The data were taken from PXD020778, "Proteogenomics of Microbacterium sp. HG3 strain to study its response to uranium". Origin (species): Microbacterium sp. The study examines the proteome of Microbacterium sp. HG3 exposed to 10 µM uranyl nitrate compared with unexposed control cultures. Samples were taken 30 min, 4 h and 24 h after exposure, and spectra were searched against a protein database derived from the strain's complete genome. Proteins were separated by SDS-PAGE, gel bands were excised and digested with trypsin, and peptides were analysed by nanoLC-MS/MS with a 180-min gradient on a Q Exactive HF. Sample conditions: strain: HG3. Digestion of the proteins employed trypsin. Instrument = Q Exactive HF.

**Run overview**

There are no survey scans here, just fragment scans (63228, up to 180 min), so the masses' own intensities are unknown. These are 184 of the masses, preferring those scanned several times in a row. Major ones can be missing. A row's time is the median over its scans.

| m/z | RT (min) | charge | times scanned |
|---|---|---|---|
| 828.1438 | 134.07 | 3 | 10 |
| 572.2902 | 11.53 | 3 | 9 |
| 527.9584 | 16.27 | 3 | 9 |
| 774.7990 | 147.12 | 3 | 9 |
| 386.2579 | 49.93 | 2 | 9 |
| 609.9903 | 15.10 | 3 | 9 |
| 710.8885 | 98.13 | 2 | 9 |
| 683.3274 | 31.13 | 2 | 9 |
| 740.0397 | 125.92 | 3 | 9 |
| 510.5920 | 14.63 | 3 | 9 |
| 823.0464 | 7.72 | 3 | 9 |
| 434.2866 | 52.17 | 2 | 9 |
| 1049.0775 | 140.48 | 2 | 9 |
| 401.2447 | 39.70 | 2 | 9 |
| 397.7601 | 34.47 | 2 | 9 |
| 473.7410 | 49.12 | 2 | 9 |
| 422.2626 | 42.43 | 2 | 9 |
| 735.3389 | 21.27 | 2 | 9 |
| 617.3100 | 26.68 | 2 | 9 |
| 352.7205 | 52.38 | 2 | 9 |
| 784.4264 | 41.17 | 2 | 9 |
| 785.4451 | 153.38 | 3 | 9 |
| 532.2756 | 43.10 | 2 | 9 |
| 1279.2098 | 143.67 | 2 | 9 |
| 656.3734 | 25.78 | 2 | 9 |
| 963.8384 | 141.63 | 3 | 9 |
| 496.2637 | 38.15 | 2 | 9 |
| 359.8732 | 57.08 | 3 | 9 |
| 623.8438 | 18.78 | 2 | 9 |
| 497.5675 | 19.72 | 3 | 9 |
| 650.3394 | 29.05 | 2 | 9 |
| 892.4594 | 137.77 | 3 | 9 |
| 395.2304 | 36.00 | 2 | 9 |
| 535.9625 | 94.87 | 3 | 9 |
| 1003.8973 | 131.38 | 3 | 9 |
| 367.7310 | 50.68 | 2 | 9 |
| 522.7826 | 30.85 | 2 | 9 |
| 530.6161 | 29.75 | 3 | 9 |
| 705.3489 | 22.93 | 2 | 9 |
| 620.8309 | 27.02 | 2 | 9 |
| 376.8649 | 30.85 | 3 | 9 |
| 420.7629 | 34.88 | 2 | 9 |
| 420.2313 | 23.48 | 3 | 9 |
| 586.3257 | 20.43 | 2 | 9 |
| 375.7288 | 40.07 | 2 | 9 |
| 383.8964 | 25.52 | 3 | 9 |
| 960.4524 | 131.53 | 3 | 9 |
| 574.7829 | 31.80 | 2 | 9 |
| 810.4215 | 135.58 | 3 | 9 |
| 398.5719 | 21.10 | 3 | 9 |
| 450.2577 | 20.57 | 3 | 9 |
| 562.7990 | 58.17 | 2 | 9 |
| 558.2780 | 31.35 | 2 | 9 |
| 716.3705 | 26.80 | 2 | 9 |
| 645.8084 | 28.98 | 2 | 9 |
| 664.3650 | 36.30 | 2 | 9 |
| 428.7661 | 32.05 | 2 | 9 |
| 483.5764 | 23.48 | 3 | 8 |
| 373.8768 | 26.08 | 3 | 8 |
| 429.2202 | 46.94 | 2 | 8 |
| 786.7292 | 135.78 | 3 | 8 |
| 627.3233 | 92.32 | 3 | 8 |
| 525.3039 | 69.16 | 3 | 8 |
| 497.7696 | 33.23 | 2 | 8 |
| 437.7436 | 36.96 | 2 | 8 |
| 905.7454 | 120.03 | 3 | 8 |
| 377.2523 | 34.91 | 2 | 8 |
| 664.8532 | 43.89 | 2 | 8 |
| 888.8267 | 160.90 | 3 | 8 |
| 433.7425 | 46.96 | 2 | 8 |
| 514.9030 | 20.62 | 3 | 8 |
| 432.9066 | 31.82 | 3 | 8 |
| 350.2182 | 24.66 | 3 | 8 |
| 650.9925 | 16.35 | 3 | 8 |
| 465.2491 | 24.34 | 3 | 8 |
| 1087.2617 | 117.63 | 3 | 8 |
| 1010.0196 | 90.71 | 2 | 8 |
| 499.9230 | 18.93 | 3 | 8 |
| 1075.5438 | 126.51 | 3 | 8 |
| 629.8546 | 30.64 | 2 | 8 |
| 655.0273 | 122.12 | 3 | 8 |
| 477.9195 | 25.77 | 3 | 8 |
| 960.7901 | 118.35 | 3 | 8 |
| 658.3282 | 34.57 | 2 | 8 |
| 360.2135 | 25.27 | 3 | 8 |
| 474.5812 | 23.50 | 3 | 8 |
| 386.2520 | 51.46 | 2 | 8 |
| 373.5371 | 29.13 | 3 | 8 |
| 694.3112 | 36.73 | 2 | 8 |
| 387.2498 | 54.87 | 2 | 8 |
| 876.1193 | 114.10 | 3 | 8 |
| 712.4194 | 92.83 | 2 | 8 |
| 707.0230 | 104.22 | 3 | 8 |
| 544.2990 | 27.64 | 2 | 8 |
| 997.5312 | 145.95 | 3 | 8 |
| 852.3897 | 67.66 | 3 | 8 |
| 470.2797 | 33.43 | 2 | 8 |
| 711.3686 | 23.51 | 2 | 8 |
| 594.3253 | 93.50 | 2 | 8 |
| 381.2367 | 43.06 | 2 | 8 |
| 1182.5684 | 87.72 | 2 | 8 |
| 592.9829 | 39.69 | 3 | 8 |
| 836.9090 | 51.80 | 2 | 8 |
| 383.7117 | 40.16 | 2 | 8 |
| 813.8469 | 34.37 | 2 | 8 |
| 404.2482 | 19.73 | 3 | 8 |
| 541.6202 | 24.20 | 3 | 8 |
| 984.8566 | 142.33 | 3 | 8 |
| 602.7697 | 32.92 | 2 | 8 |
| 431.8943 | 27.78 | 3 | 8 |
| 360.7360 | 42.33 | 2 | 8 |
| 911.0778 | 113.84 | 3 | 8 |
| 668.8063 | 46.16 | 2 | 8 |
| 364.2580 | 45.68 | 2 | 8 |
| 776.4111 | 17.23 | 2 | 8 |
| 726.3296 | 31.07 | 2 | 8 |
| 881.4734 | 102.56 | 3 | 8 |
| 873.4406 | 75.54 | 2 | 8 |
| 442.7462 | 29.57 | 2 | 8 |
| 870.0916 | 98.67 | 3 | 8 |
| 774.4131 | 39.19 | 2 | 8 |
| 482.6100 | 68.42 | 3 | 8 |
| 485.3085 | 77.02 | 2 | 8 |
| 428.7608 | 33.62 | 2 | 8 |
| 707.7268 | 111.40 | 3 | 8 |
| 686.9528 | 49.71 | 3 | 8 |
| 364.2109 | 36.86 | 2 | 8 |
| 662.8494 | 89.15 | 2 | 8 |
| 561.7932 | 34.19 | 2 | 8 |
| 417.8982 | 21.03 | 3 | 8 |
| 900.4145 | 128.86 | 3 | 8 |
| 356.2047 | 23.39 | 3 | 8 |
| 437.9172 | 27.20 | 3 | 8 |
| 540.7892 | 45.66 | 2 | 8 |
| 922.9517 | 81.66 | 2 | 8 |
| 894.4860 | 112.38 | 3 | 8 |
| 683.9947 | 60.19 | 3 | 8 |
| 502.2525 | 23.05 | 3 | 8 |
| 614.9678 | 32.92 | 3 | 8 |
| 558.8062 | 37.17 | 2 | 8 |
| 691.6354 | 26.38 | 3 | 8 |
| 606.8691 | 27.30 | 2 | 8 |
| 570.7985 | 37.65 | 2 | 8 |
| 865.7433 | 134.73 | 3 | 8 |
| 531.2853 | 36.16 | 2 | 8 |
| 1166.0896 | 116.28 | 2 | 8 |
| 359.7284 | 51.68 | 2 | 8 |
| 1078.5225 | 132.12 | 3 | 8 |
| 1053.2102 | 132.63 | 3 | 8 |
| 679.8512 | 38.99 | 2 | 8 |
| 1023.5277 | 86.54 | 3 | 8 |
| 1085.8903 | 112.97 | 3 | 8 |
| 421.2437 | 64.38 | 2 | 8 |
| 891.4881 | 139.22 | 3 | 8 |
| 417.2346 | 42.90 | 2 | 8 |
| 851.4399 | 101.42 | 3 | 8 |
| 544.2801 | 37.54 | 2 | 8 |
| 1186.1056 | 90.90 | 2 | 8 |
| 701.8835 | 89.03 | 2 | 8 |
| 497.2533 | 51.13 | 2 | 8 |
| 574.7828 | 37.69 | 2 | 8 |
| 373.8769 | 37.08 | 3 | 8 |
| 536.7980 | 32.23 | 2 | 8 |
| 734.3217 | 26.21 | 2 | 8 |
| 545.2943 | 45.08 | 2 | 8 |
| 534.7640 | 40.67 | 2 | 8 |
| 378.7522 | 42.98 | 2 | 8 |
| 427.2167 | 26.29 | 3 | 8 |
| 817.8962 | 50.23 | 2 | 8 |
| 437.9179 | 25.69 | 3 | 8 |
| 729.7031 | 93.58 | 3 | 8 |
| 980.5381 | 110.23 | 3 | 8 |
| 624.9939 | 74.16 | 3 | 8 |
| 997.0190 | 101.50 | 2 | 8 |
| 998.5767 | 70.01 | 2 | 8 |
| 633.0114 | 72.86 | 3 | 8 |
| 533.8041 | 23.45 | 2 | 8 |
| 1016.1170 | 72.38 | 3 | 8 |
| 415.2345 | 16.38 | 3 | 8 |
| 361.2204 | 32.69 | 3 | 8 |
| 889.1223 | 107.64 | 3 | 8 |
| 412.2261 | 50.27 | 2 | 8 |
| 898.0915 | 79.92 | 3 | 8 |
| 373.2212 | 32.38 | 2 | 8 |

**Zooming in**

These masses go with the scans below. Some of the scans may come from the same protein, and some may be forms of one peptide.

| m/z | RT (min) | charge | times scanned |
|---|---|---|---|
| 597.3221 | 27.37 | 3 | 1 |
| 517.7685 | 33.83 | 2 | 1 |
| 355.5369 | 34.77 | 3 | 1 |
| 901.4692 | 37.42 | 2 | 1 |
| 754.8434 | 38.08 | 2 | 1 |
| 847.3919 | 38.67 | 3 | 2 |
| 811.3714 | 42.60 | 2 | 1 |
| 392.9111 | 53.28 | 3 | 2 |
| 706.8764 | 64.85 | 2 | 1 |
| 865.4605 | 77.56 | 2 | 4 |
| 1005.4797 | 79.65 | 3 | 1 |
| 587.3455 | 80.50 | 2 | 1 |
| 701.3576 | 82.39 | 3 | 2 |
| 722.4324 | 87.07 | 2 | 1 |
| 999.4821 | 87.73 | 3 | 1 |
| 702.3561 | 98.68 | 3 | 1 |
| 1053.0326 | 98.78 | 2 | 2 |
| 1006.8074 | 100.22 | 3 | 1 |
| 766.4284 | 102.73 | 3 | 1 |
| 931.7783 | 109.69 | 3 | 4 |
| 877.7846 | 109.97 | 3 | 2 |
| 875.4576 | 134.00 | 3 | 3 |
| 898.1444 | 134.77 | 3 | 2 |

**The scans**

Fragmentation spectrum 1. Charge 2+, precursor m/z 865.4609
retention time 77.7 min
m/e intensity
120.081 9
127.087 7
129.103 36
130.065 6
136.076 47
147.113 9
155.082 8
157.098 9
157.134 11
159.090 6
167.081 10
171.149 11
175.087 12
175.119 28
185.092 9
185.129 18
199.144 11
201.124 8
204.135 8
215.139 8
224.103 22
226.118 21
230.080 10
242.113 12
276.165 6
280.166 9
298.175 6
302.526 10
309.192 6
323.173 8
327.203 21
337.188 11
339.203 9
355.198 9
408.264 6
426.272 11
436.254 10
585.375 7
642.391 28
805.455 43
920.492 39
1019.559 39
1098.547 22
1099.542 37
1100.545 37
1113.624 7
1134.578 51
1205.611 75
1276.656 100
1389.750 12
Peaks accounted for: GP-CO internal = 127.09, a2+ = 129.10, imm(Y) = 136.08, GP internal = 155.08, b2+ = 157.10, LA-CO internal = 157.13, PS-H2O internal = 167.08, y1+ = 175.12, PS internal = 185.09, LA internal = 185.13, SL internal = 201.12, GPS-H2O internal = 224.10, GPS internal = 242.11, y2+ = 276.17, PSL-H2O internal = 280.17, PSL internal = 298.18, b4-H2O+ = 323.17, GPSL internal = 355.20, b5-H2O+ = 436.25, y5+ = 585.38, y6+ = 642.39, y7+ = 805.46, y8+ = 920.49, y9+ = 1019.56, y10+ = 1134.58, y11+ = 1205.61, y12+ = 1276.66, y13+ = 1389.75
Interpretation: VGPSLAADVDYGPLVTR (secure, 99%)

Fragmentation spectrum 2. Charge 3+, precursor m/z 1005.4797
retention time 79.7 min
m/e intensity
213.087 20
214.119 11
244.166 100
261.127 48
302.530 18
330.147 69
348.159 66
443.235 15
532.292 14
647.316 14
Peaks accounted for: PD internal = 213.09, y2+ = 244.17, b2+ = 261.13, b3-H2O+ = 330.15, b3+ = 348.16, b4-H2O+ = 443.24
Interpretation: IM(+15.99)SLPDPDPGEEYPHVN(+0.98)TQIFGTVDPK with an M+1 precursor (outside chance, 30%); or IM(+15.99)SLPDPDPGEEYPHVNTQIFGTVDPK with an M+2 precursor (outside chance, 20%); or IM(+15.99)SLPDPDPGEEYPHVNTQ(+0.98)IFGTVDPK with an M+1 precursor (outside chance, 10%); or something unlisted (uncertain, 40%)

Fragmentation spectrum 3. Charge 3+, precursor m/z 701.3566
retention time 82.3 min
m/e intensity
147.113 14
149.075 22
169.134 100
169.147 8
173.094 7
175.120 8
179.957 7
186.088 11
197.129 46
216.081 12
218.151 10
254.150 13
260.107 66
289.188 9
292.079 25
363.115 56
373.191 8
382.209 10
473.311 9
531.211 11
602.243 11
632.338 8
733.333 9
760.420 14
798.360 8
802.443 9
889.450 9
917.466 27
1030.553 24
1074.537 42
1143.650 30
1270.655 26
Peaks accounted for: y1+ = 147.11, y2+ = 218.15, PVG internal = 254.15, y3+ = 289.19, b2+ = 292.08, b3+ = 363.12, PVGQ internal = 382.21, y5+ = 473.31, b7+ = 733.33, y8+ = 760.42, y9+ = 889.45, y11+ = 1074.54, y13+ = 1270.66
Interpretation: C(+57.02)MAISVAVPVGQETADALAAK (secure, 99%)

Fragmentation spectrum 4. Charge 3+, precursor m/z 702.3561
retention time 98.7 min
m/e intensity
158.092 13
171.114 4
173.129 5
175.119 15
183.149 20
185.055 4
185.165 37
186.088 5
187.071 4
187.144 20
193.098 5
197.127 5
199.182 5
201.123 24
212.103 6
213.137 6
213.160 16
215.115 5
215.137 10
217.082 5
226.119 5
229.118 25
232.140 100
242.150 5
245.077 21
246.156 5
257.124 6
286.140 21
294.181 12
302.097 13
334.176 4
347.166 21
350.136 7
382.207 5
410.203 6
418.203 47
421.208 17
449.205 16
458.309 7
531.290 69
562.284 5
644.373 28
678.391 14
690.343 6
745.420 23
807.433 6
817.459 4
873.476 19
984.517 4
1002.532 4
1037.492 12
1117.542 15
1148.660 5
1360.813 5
Peaks accounted for: y1-NH3+ = 158.09, GI internal = 171.11, y1+ = 175.12, QG internal = 186.09, EG internal = 187.07, TL-CO internal = 187.14, TL-H2O internal = 197.13, a2+ = 201.12, y2-NH3+ = 215.12, TL internal = 215.14, DE-CO internal = 217.08, b2+ = 229.12, y2+ = 232.14, IQ internal = 242.15, DE internal = 245.08, QQ internal = 257.12, b3+ = 286.14, DEG internal = 302.10, GYI internal = 334.18, y3+ = 347.17, EGY internal = 350.14, y4+ = 418.20, a4+ = 421.21, b4+ = 449.21, y5+ = 531.29, b5+ = 562.28, y6+ = 644.37, b6+ = 690.34, y7+ = 745.42, y9+ = 873.48, y10-H2O+ = 984.52, y10+ = 1002.53, y11+ = 1117.54
Interpretation: VEGYIQQGIDEGATLLADGR (secure, 99%)

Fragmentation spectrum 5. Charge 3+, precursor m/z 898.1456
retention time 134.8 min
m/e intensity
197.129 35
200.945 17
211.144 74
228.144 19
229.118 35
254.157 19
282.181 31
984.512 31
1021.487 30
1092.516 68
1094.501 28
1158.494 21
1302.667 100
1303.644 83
Peaks accounted for: VP internal = 197.13, PI internal = 211.14, b2+ = 229.12, PIA internal = 282.18, b10+ = 984.51, y8+ = 1021.49, y9+ = 1092.52, y11+ = 1302.67
Interpretation: VEVGMVGVNVPIPVPIAYYTFGGWK (uncertain, 60%); or something unlisted (uncertain, 40%)

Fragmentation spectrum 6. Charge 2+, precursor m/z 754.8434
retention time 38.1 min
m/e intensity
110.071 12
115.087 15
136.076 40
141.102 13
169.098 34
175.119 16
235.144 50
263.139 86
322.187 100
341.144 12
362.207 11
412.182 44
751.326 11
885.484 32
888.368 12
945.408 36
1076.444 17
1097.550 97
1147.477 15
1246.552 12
Peaks accounted for: imm(H) = 110.07, imm(Y) = 136.08, y1+ = 175.12, a2+ = 235.14, b2+ = 263.14, y2+ = 322.19, b3+ = 362.21, y6+ = 751.33, y7+ = 888.37, y8+ = 945.41, y9+ = 1076.44, y10+ = 1147.48, y11+ = 1246.55
Interpretation: YVVAMGHGC(+57.02)PDFR (secure, 99%)

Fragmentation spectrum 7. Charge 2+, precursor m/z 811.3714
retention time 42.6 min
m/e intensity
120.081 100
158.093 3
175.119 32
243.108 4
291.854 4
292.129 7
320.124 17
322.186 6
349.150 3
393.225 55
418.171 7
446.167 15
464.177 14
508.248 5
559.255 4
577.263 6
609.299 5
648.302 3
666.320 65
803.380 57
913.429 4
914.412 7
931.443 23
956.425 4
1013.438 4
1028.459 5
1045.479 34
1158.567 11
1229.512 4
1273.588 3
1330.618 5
Peaks accounted for: imm(F) = 120.08, y1-NH3+ = 158.09, y1+ = 175.12, NQ internal = 243.11, b3+ = 292.13, FGD internal = 320.12, y2+ = 322.19, b4+ = 349.15, y3+ = 393.23, b5-H2O+ = 446.17, b5+ = 464.18, y4+ = 508.25, b6-H2O+ = 559.26, b6+ = 577.26, y5+ = 609.30, y6-H2O+ = 648.30, y6+ = 666.32, y7+ = 803.38, y8-H2O+ = 913.43, y8-NH3+ = 914.41, y8+ = 931.44, b9+ = 956.43, b10+ = 1013.44, y9-NH3+ = 1028.46, y9+ = 1045.48, y10+ = 1158.57, b12+ = 1229.51, y11+ = 1273.59, y12+ = 1330.62
Interpretation: SGFGDLNQHGTDAFR (secure, 99%)

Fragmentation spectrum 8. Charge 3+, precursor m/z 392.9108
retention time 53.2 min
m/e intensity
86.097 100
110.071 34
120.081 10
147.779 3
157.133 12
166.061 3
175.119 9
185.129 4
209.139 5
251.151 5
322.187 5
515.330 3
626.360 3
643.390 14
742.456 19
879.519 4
Peaks accounted for: imm(L/I) = 86.10, imm(H) = 110.07, a2+ = 157.13, y1+ = 175.12, b2+ = 185.13, LH internal = 251.15, ALH internal = 322.19, y4+ = 515.33, y5-NH3+ = 626.36, y5+ = 643.39, y6+ = 742.46, y7+ = 879.52
Interpretation: LALHVQNLLR (secure, 99%)

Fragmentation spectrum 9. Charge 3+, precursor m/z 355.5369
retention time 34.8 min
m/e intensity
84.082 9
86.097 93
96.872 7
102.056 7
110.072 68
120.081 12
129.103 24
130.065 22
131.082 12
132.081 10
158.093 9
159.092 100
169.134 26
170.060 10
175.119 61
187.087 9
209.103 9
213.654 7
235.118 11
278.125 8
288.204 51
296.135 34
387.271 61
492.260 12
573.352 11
Peaks accounted for: imm(L/I) = 86.10, imm(H) = 110.07, a2+ = 131.08, y1-NH3+ = 158.09, imm(W) = 159.09, y1+ = 175.12, AH internal = 209.10, HP internal = 235.12, b3-H2O+ = 278.13, y2+ = 288.20, b3+ = 296.14, y3+ = 387.27, b5+ = 492.26, y4+ = 573.35
Interpretation: SAHPVWVIR (secure, 99%)

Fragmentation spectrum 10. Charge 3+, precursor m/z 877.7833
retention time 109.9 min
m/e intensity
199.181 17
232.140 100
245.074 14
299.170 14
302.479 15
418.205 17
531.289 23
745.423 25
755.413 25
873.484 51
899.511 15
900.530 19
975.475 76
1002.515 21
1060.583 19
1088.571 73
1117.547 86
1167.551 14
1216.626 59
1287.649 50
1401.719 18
Relative to scan 4, this peptide measures about 526.28 Da heavier. The peaks in common include that scan's y2+, y4+, y5+, y7+, y9+, y10+ and y11+. Shifted by that mass: scan 4's b2+ to 755.41 (b7+ here), b4+ to 975.48 (b9+ here), b5+ to 1088.57 (b10+ here), b6+ to 1216.63 (b11+ here).
Peaks accounted for: y2+ = 232.14, QGI internal = 299.17, y4+ = 418.21, y5+ = 531.29, y7+ = 745.42, b7+ = 755.41, y9+ = 873.48, b9+ = 975.48, y10+ = 1002.52, a10+ = 1060.58, b10+ = 1088.57, y11+ = 1117.55, b11+ = 1216.63, y13+ = 1287.65, b13+ = 1401.72
Interpretation: AAVERVEGYIQQGIDEGATLLADGR (secure, 99%)

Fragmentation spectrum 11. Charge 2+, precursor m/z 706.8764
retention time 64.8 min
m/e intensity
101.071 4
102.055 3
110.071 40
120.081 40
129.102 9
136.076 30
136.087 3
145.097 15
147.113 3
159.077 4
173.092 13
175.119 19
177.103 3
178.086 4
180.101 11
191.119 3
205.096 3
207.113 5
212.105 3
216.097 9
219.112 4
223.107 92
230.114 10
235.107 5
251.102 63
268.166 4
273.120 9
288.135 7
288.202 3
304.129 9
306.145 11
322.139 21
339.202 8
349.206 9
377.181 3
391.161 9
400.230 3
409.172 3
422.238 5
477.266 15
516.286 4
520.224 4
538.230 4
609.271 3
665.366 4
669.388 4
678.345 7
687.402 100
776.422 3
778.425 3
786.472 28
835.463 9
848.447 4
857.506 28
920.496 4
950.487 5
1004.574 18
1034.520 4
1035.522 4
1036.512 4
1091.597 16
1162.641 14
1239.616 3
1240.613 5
Peaks accounted for: imm(F) = 120.08, y1-H2O+ = 129.10, imm(Y) = 136.08, AT-CO internal = 145.10, y1+ = 147.11, AS internal = 159.08, AT internal = 173.09, FA-CO internal = 191.12, YA-CO internal = 207.11, FA internal = 219.11, a2+ = 223.11, GAT internal = 230.11, YA internal = 235.11, b2+ = 251.10, AVP internal = 268.17, ASF-H2O internal = 288.14, b3-H2O+ = 304.13, ASF internal = 306.15, b3+ = 322.14, PLGA internal = 339.20, y3+ = 349.21, ASFA internal = 377.18, b4-H2O+ = 391.16, b4+ = 409.17, y5+ = 477.27, b5-H2O+ = 538.23, b6-H2O+ = 609.27, y7-H2O+ = 669.39, y7+ = 687.40, y8+ = 786.47, y9+ = 857.51, y10+ = 1004.57, y11+ = 1091.60, y12+ = 1162.64
Interpretation: SYASFAVPLGATTK (secure, 99%)

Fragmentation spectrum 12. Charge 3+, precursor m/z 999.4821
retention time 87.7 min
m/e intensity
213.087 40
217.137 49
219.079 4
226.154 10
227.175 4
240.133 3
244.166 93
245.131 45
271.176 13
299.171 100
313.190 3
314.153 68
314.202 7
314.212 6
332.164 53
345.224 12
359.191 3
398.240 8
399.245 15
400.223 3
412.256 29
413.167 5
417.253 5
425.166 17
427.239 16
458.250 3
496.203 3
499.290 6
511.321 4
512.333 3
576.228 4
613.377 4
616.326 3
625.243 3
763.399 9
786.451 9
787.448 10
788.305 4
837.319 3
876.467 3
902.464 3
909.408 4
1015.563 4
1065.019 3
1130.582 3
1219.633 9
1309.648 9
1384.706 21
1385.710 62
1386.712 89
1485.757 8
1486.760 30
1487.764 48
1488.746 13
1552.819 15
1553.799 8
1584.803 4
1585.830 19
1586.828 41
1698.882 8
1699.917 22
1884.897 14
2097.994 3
Peaks accounted for: a2+ = 217.14, y2-H2O+ = 226.15, y2+ = 244.17, b2+ = 245.13, b3-H2O+ = 314.15, b3+ = 332.16, y3+ = 359.19, PGEE internal = 413.17, PDPD internal = 425.17, b4-H2O+ = 427.24, PDPGE internal = 496.20, PGEEY internal = 576.23, y6+ = 616.33, PDPGEE internal = 625.24, y7+ = 763.40, y11+ = 1219.63, y14+ = 1552.82
Interpretation: IMSLPDPDPGEEYPHVNTQIFGTVDPK (probable, 90%)
Another precursor seems to contribute: NAIIVTPSADLDLAAADVAR (2+), giving b3+ = 299.17, y3+ = 345.22, b4+ = 412.26, b5+ = 511.32, y8+ = 786.45, y14+ = 1384.71, y15+ = 1485.76

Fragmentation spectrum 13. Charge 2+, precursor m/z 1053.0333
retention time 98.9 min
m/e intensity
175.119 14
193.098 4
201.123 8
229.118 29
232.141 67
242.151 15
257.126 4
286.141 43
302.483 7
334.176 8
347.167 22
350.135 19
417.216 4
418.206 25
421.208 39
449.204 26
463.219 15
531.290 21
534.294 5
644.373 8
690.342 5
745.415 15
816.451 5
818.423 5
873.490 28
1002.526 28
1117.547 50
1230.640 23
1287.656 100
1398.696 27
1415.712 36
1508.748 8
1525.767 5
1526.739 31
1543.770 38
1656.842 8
Same neutral mass as scan 4, at another charge and at about the same time. Shared peaks include scan 4's y3+, y4+, y5+, y6+, y7+, y9+, y10+ and y11+.
Peaks accounted for: y1+ = 175.12, a2+ = 201.12, b2+ = 229.12, y2+ = 232.14, IQ internal = 242.15, QQ internal = 257.13, b3+ = 286.14, GYI internal = 334.18, y3+ = 347.17, EGY internal = 350.14, y4+ = 418.21, a4+ = 421.21, b4+ = 449.20, EGYI internal = 463.22, y5+ = 531.29, y6+ = 644.37, b6+ = 690.34, y7+ = 745.42, y8+ = 816.45, y9+ = 873.49, y10+ = 1002.53, y11+ = 1117.55, y12+ = 1230.64, y13+ = 1287.66, y14-NH3+ = 1398.70, y14+ = 1415.71, y15-H2O+ = 1525.77, y15-NH3+ = 1526.74, y15+ = 1543.77, y16+ = 1656.84
Interpretation: VEGYIQQGIDEGATLLADGR (secure, 99%)

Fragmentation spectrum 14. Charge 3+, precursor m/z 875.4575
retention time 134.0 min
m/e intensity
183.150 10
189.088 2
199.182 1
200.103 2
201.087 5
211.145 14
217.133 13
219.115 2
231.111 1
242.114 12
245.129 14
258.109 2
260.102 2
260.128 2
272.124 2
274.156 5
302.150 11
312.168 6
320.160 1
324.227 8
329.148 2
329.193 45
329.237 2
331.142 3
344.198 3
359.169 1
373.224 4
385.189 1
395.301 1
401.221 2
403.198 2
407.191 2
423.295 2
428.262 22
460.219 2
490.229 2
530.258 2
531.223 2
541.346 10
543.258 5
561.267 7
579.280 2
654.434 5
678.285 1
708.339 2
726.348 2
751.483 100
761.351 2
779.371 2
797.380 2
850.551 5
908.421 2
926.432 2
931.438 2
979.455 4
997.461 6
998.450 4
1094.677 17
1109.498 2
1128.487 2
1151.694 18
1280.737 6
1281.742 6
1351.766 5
Peaks accounted for: PL-CO internal = 183.15, b2+ = 189.09, QA internal = 200.10, AE internal = 201.09, PL internal = 211.15, PF-CO internal = 217.13, AF internal = 219.12, b3-H2O+ = 242.11, PF internal = 245.13, AEG internal = 258.11, b3+ = 260.13, AEA internal = 272.12, GPF internal = 302.15, y3-NH3+ = 312.17, AFT internal = 320.16, PLI internal = 324.23, QAE internal = 329.15, y3+ = 329.19, PFV internal = 344.20, GPFV internal = 401.22, b4+ = 407.19, VPLI internal = 423.30, y4+ = 428.26, b5-H2O+ = 490.23, y5+ = 541.35, b6-H2O+ = 561.27, b6+ = 579.28, y6+ = 654.43, b7-H2O+ = 708.34, b7+ = 726.35, y7+ = 751.48, b8-H2O+ = 779.37, b8+ = 797.38, y8+ = 850.55, b9-H2O+ = 908.42, b9+ = 926.43, b10-H2O+ = 979.46, b10+ = 997.46, y10+ = 1094.68, y11+ = 1151.69, y12+ = 1280.74, y12+ isotope = 1281.74, y13+ = 1351.77
Interpretation: TSAFTAFAEAM(+15.99)QAEGPFVPLIVPGR with an M+1 precursor (probable, 90%)

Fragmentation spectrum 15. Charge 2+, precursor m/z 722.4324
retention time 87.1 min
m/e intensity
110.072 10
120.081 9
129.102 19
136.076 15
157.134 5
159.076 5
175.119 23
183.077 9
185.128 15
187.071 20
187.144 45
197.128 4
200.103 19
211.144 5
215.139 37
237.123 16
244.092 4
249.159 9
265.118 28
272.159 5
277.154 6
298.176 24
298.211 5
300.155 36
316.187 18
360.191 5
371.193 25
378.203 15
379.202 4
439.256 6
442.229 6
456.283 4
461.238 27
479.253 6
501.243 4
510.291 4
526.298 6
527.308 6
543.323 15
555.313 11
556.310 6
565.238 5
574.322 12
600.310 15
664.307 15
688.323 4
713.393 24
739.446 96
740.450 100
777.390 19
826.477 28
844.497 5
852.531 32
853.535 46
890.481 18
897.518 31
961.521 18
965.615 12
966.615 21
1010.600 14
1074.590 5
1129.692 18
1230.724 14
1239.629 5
Peaks accounted for: imm(Y) = 136.08, y1+ = 175.12, a2+ = 187.14, b2-H2O+ = 197.13, b2+ = 215.14, GTL internal = 272.16, b3-H2O+ = 298.18, b3+ = 316.19, LTY-H2O internal = 360.19, LTY internal = 378.20, b4-H2O+ = 461.24, b4+ = 479.25, y5-NH3+ = 526.30, y5+ = 543.32, b5-H2O+ = 574.32, y7+ = 739.45, y8+ = 852.53, y9+ = 965.62
Interpretation: TLTYIIPVPGTLR (secure, 99%)
Another precursor seems to contribute: GELALAILVENM(+15.99)R (2+), giving b2+ = 187.07, b3+ = 300.16, b4+ = 371.19, b6+ = 555.31, y4+ = 565.24, y5+ = 664.31, y6+ = 777.39, y7+ = 890.48

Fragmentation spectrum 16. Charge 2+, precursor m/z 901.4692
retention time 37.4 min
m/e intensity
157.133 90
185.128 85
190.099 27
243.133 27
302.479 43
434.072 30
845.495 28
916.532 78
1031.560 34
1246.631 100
Peaks accounted for: a2+ = 157.13, b2+ = 185.13, y8+ = 845.50, y9+ = 916.53, y10+ = 1031.56
Interpretation: AIIEESQDAAEGTLARK (probable, 90%)

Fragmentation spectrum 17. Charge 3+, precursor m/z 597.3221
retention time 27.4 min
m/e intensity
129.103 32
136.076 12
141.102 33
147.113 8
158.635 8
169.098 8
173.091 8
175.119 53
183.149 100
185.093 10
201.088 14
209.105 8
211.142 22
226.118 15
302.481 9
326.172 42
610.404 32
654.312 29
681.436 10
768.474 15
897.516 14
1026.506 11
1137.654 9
Peaks accounted for: y1-H2O+ = 129.10, PA-CO internal = 141.10, y1+ = 147.11, PA internal = 169.10, AE-CO internal = 173.09, a2+ = 183.15, PS internal = 185.09, AE internal = 201.09, b2+ = 211.14, GPA internal = 226.12, b3+ = 326.17, y5+ = 610.40, b7+ = 654.31, y6+ = 681.44, y7+ = 768.47, y8+ = 897.52
Interpretation: PIDPSSGPAAESAPRPLK (probable, 90%)

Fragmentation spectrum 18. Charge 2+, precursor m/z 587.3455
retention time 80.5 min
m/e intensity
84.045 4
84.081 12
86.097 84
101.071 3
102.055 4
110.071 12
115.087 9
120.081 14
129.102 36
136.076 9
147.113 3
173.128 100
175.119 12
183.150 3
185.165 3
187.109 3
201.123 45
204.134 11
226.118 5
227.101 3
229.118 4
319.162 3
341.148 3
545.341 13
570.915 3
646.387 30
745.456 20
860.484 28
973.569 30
Peaks accounted for: imm(L/I) = 86.10, a2+ = 173.13, y1+ = 175.12, b2+ = 201.12, LD internal = 229.12, y5+ = 545.34, y6+ = 646.39, y7+ = 745.46, y8+ = 860.48, y9+ = 973.57
Interpretation: SILDVTGLTVR (secure, 99%)

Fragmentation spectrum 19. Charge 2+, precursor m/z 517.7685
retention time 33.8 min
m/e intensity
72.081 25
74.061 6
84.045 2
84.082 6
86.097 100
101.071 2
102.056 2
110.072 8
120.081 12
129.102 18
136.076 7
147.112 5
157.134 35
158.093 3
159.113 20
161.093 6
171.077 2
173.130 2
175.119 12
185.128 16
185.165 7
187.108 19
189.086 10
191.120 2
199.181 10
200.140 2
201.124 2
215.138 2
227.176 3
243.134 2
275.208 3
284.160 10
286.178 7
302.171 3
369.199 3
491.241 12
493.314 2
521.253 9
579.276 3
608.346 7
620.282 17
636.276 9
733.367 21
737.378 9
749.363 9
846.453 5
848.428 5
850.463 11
Peaks accounted for: a1+ = 74.06, imm(E-H2O) = 84.05, imm(L/I) = 86.10, imm(Q) = 101.07, imm(E) = 102.06, y1-NH3+ = 158.09, a2+ = 161.09, b2-H2O+ = 171.08, SI-CO internal = 173.13, y1+ = 175.12, b2+ = 189.09, IL-CO internal = 199.18, SI internal = 201.12, LE-CO internal = 215.14, IL internal = 227.18, LE internal = 243.13, b3-H2O+ = 284.16, b3+ = 302.17, y4+ = 491.24, y5+ = 620.28, y6+ = 733.37, y7+ = 846.45
Interpretation: TSILEGQMR (secure, 99%)

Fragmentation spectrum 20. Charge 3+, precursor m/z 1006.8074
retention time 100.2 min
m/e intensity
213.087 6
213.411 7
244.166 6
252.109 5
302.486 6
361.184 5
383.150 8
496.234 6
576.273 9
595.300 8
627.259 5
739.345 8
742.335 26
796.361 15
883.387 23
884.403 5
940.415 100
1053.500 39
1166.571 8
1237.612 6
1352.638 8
Peaks accounted for: PD internal = 213.09, b2+ = 252.11, y3+ = 361.18, b3+ = 383.15, b4+ = 496.23, y6+ = 576.27, b5+ = 595.30, PDADLD internal = 627.26, y7+ = 739.35, b6+ = 742.34, y8+ = 796.36, y9+ = 883.39, y10+ = 940.42, y11+ = 1053.50, y12+ = 1166.57, y13+ = 1237.61, y14+ = 1352.64
Interpretation: NHMIVM(+15.99)PDADLDQAVDALIGSGYGSAGER (secure, 99%)

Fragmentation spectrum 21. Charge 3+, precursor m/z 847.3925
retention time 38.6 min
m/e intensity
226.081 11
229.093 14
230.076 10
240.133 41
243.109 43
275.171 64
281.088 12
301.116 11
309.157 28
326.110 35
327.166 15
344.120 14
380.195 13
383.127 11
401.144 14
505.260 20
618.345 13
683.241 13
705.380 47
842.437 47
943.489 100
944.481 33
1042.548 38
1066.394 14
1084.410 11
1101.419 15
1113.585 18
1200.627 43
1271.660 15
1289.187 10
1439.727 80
Peaks accounted for: none made
Interpretation: unknown

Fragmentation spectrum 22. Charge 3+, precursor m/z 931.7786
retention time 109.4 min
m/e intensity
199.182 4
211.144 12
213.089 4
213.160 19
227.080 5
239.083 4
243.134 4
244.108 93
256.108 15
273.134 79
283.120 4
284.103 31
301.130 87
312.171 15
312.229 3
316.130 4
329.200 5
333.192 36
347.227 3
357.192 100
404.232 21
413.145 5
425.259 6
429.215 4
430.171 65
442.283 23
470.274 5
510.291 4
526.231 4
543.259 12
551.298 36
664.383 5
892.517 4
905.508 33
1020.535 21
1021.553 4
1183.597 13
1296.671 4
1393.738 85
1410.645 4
Peaks accounted for: LV internal = 213.16, EL internal = 243.13, a2+ = 273.13, b2-H2O+ = 283.12, b2-NH3+ = 284.10, b2+ = 301.13, WE internal = 316.13, y2+ = 333.19, y3+ = 404.23, b3-NH3+ = 413.15, WEL internal = 429.22, b3+ = 430.17, b4-NH3+ = 526.23, b4+ = 543.26, y4+ = 551.30, y5+ = 664.38
Interpretation: NWELVSGERPTDEEMENLIFAWK (probable, 90%)

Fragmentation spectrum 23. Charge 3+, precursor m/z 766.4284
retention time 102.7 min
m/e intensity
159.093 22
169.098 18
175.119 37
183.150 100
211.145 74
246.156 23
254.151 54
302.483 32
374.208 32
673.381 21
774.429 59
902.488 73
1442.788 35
Peaks accounted for: imm(W) = 159.09, PA internal = 169.10, y1+ = 175.12, PI-CO internal = 183.15, PI internal = 211.15, y2+ = 246.16, b3-H2O+ = 254.15, PIY internal = 374.21, y5+ = 673.38, y6+ = 774.43, y7+ = 902.49, y13+ = 1442.79
Interpretation: ATVPIPIYPATSAIQTWQIAR (probable, 90%)

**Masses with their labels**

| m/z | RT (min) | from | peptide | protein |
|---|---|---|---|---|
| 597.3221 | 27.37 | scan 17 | PIDPSSGPAAESAPRPLK | - |
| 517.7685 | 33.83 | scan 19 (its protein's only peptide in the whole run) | TSILEGQMR | Metal-sensitive transcriptional regulator (A0ACD4B334) (rests on one peptide) |
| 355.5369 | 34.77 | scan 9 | SAHPVWVIR | - |
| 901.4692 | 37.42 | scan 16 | AIIEESQDAAEGTLARK | - |
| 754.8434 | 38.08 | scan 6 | YVVAMGHGC(+57.02)PDFR | - |
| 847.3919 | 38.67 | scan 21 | unknown | - |
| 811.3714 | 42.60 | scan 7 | SGFGDLNQHGTDAFR | methylmalonate-semialdehyde dehydrogenase (CoA acylating) (A0AAD3ZZ49) |
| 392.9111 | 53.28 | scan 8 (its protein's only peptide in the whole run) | LALHVQNLLR | PRD domain-containing protein (A0AAD3ZY73) (rests on one peptide) |
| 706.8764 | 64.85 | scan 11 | SYASFAVPLGATTK | Dicarboxylate/amino acid:cation symporter (A0ACD4B4E3) |
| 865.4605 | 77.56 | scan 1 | VGPSLAADVDYGPLVTR | methylmalonate-semialdehyde dehydrogenase (CoA acylating) (A0AAD3ZZ49) |
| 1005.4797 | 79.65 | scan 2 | IM(+15.99)SLPDPDPGEEYPHVN(+0.98)TQIFGTVDPK with an M+1 precursor (only a guess) | - |
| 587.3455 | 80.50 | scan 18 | SILDVTGLTVR | - |
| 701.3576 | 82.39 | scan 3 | C(+57.02)MAISVAVPVGQETADALAAK | methylmalonate-semialdehyde dehydrogenase (CoA acylating) (A0AAD3ZZ49) |
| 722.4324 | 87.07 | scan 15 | TLTYIIPVPGTLR | - |
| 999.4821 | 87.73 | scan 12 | IMSLPDPDPGEEYPHVNTQIFGTVDPK | - |
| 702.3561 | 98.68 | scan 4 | VEGYIQQGIDEGATLLADGR | methylmalonate-semialdehyde dehydrogenase (CoA acylating) (A0AAD3ZZ49) |
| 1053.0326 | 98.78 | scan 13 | VEGYIQQGIDEGATLLADGR | methylmalonate-semialdehyde dehydrogenase (CoA acylating) (A0AAD3ZZ49) |
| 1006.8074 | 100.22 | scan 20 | NHMIVM(+15.99)PDADLDQAVDALIGSGYGSAGER | methylmalonate-semialdehyde dehydrogenase (CoA acylating) (A0AAD3ZZ49) |
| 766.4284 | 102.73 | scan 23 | ATVPIPIYPATSAIQTWQIAR | - |
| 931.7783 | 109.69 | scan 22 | NWELVSGERPTDEEMENLIFAWK | - |
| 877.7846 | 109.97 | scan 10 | AAVERVEGYIQQGIDEGATLLADGR | methylmalonate-semialdehyde dehydrogenase (CoA acylating) (A0AAD3ZZ49) |
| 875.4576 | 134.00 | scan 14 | TSAFTAFAEAM(+15.99)QAEGPFVPLIVPGR with an M+1 precursor | - |
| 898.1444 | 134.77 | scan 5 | VEVGMVGVNVPIPVPIAYYTFGGWK (uncertain) | methylmalonate-semialdehyde dehydrogenase (CoA acylating) (A0AAD3ZZ49), if the peptide is right |

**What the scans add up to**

- Scans 1, 3, 4, 7, 10, 13 and 20: 6 peptides of methylmalonate-semialdehyde dehydrogenase (CoA acylating) (F6W70_01650, A0AAD3ZZ49, Microbacterium maritypicum). These scans cover residues 253-302, 312-353 and 457-471 of its 500 residues. Scan 5 may belong here too.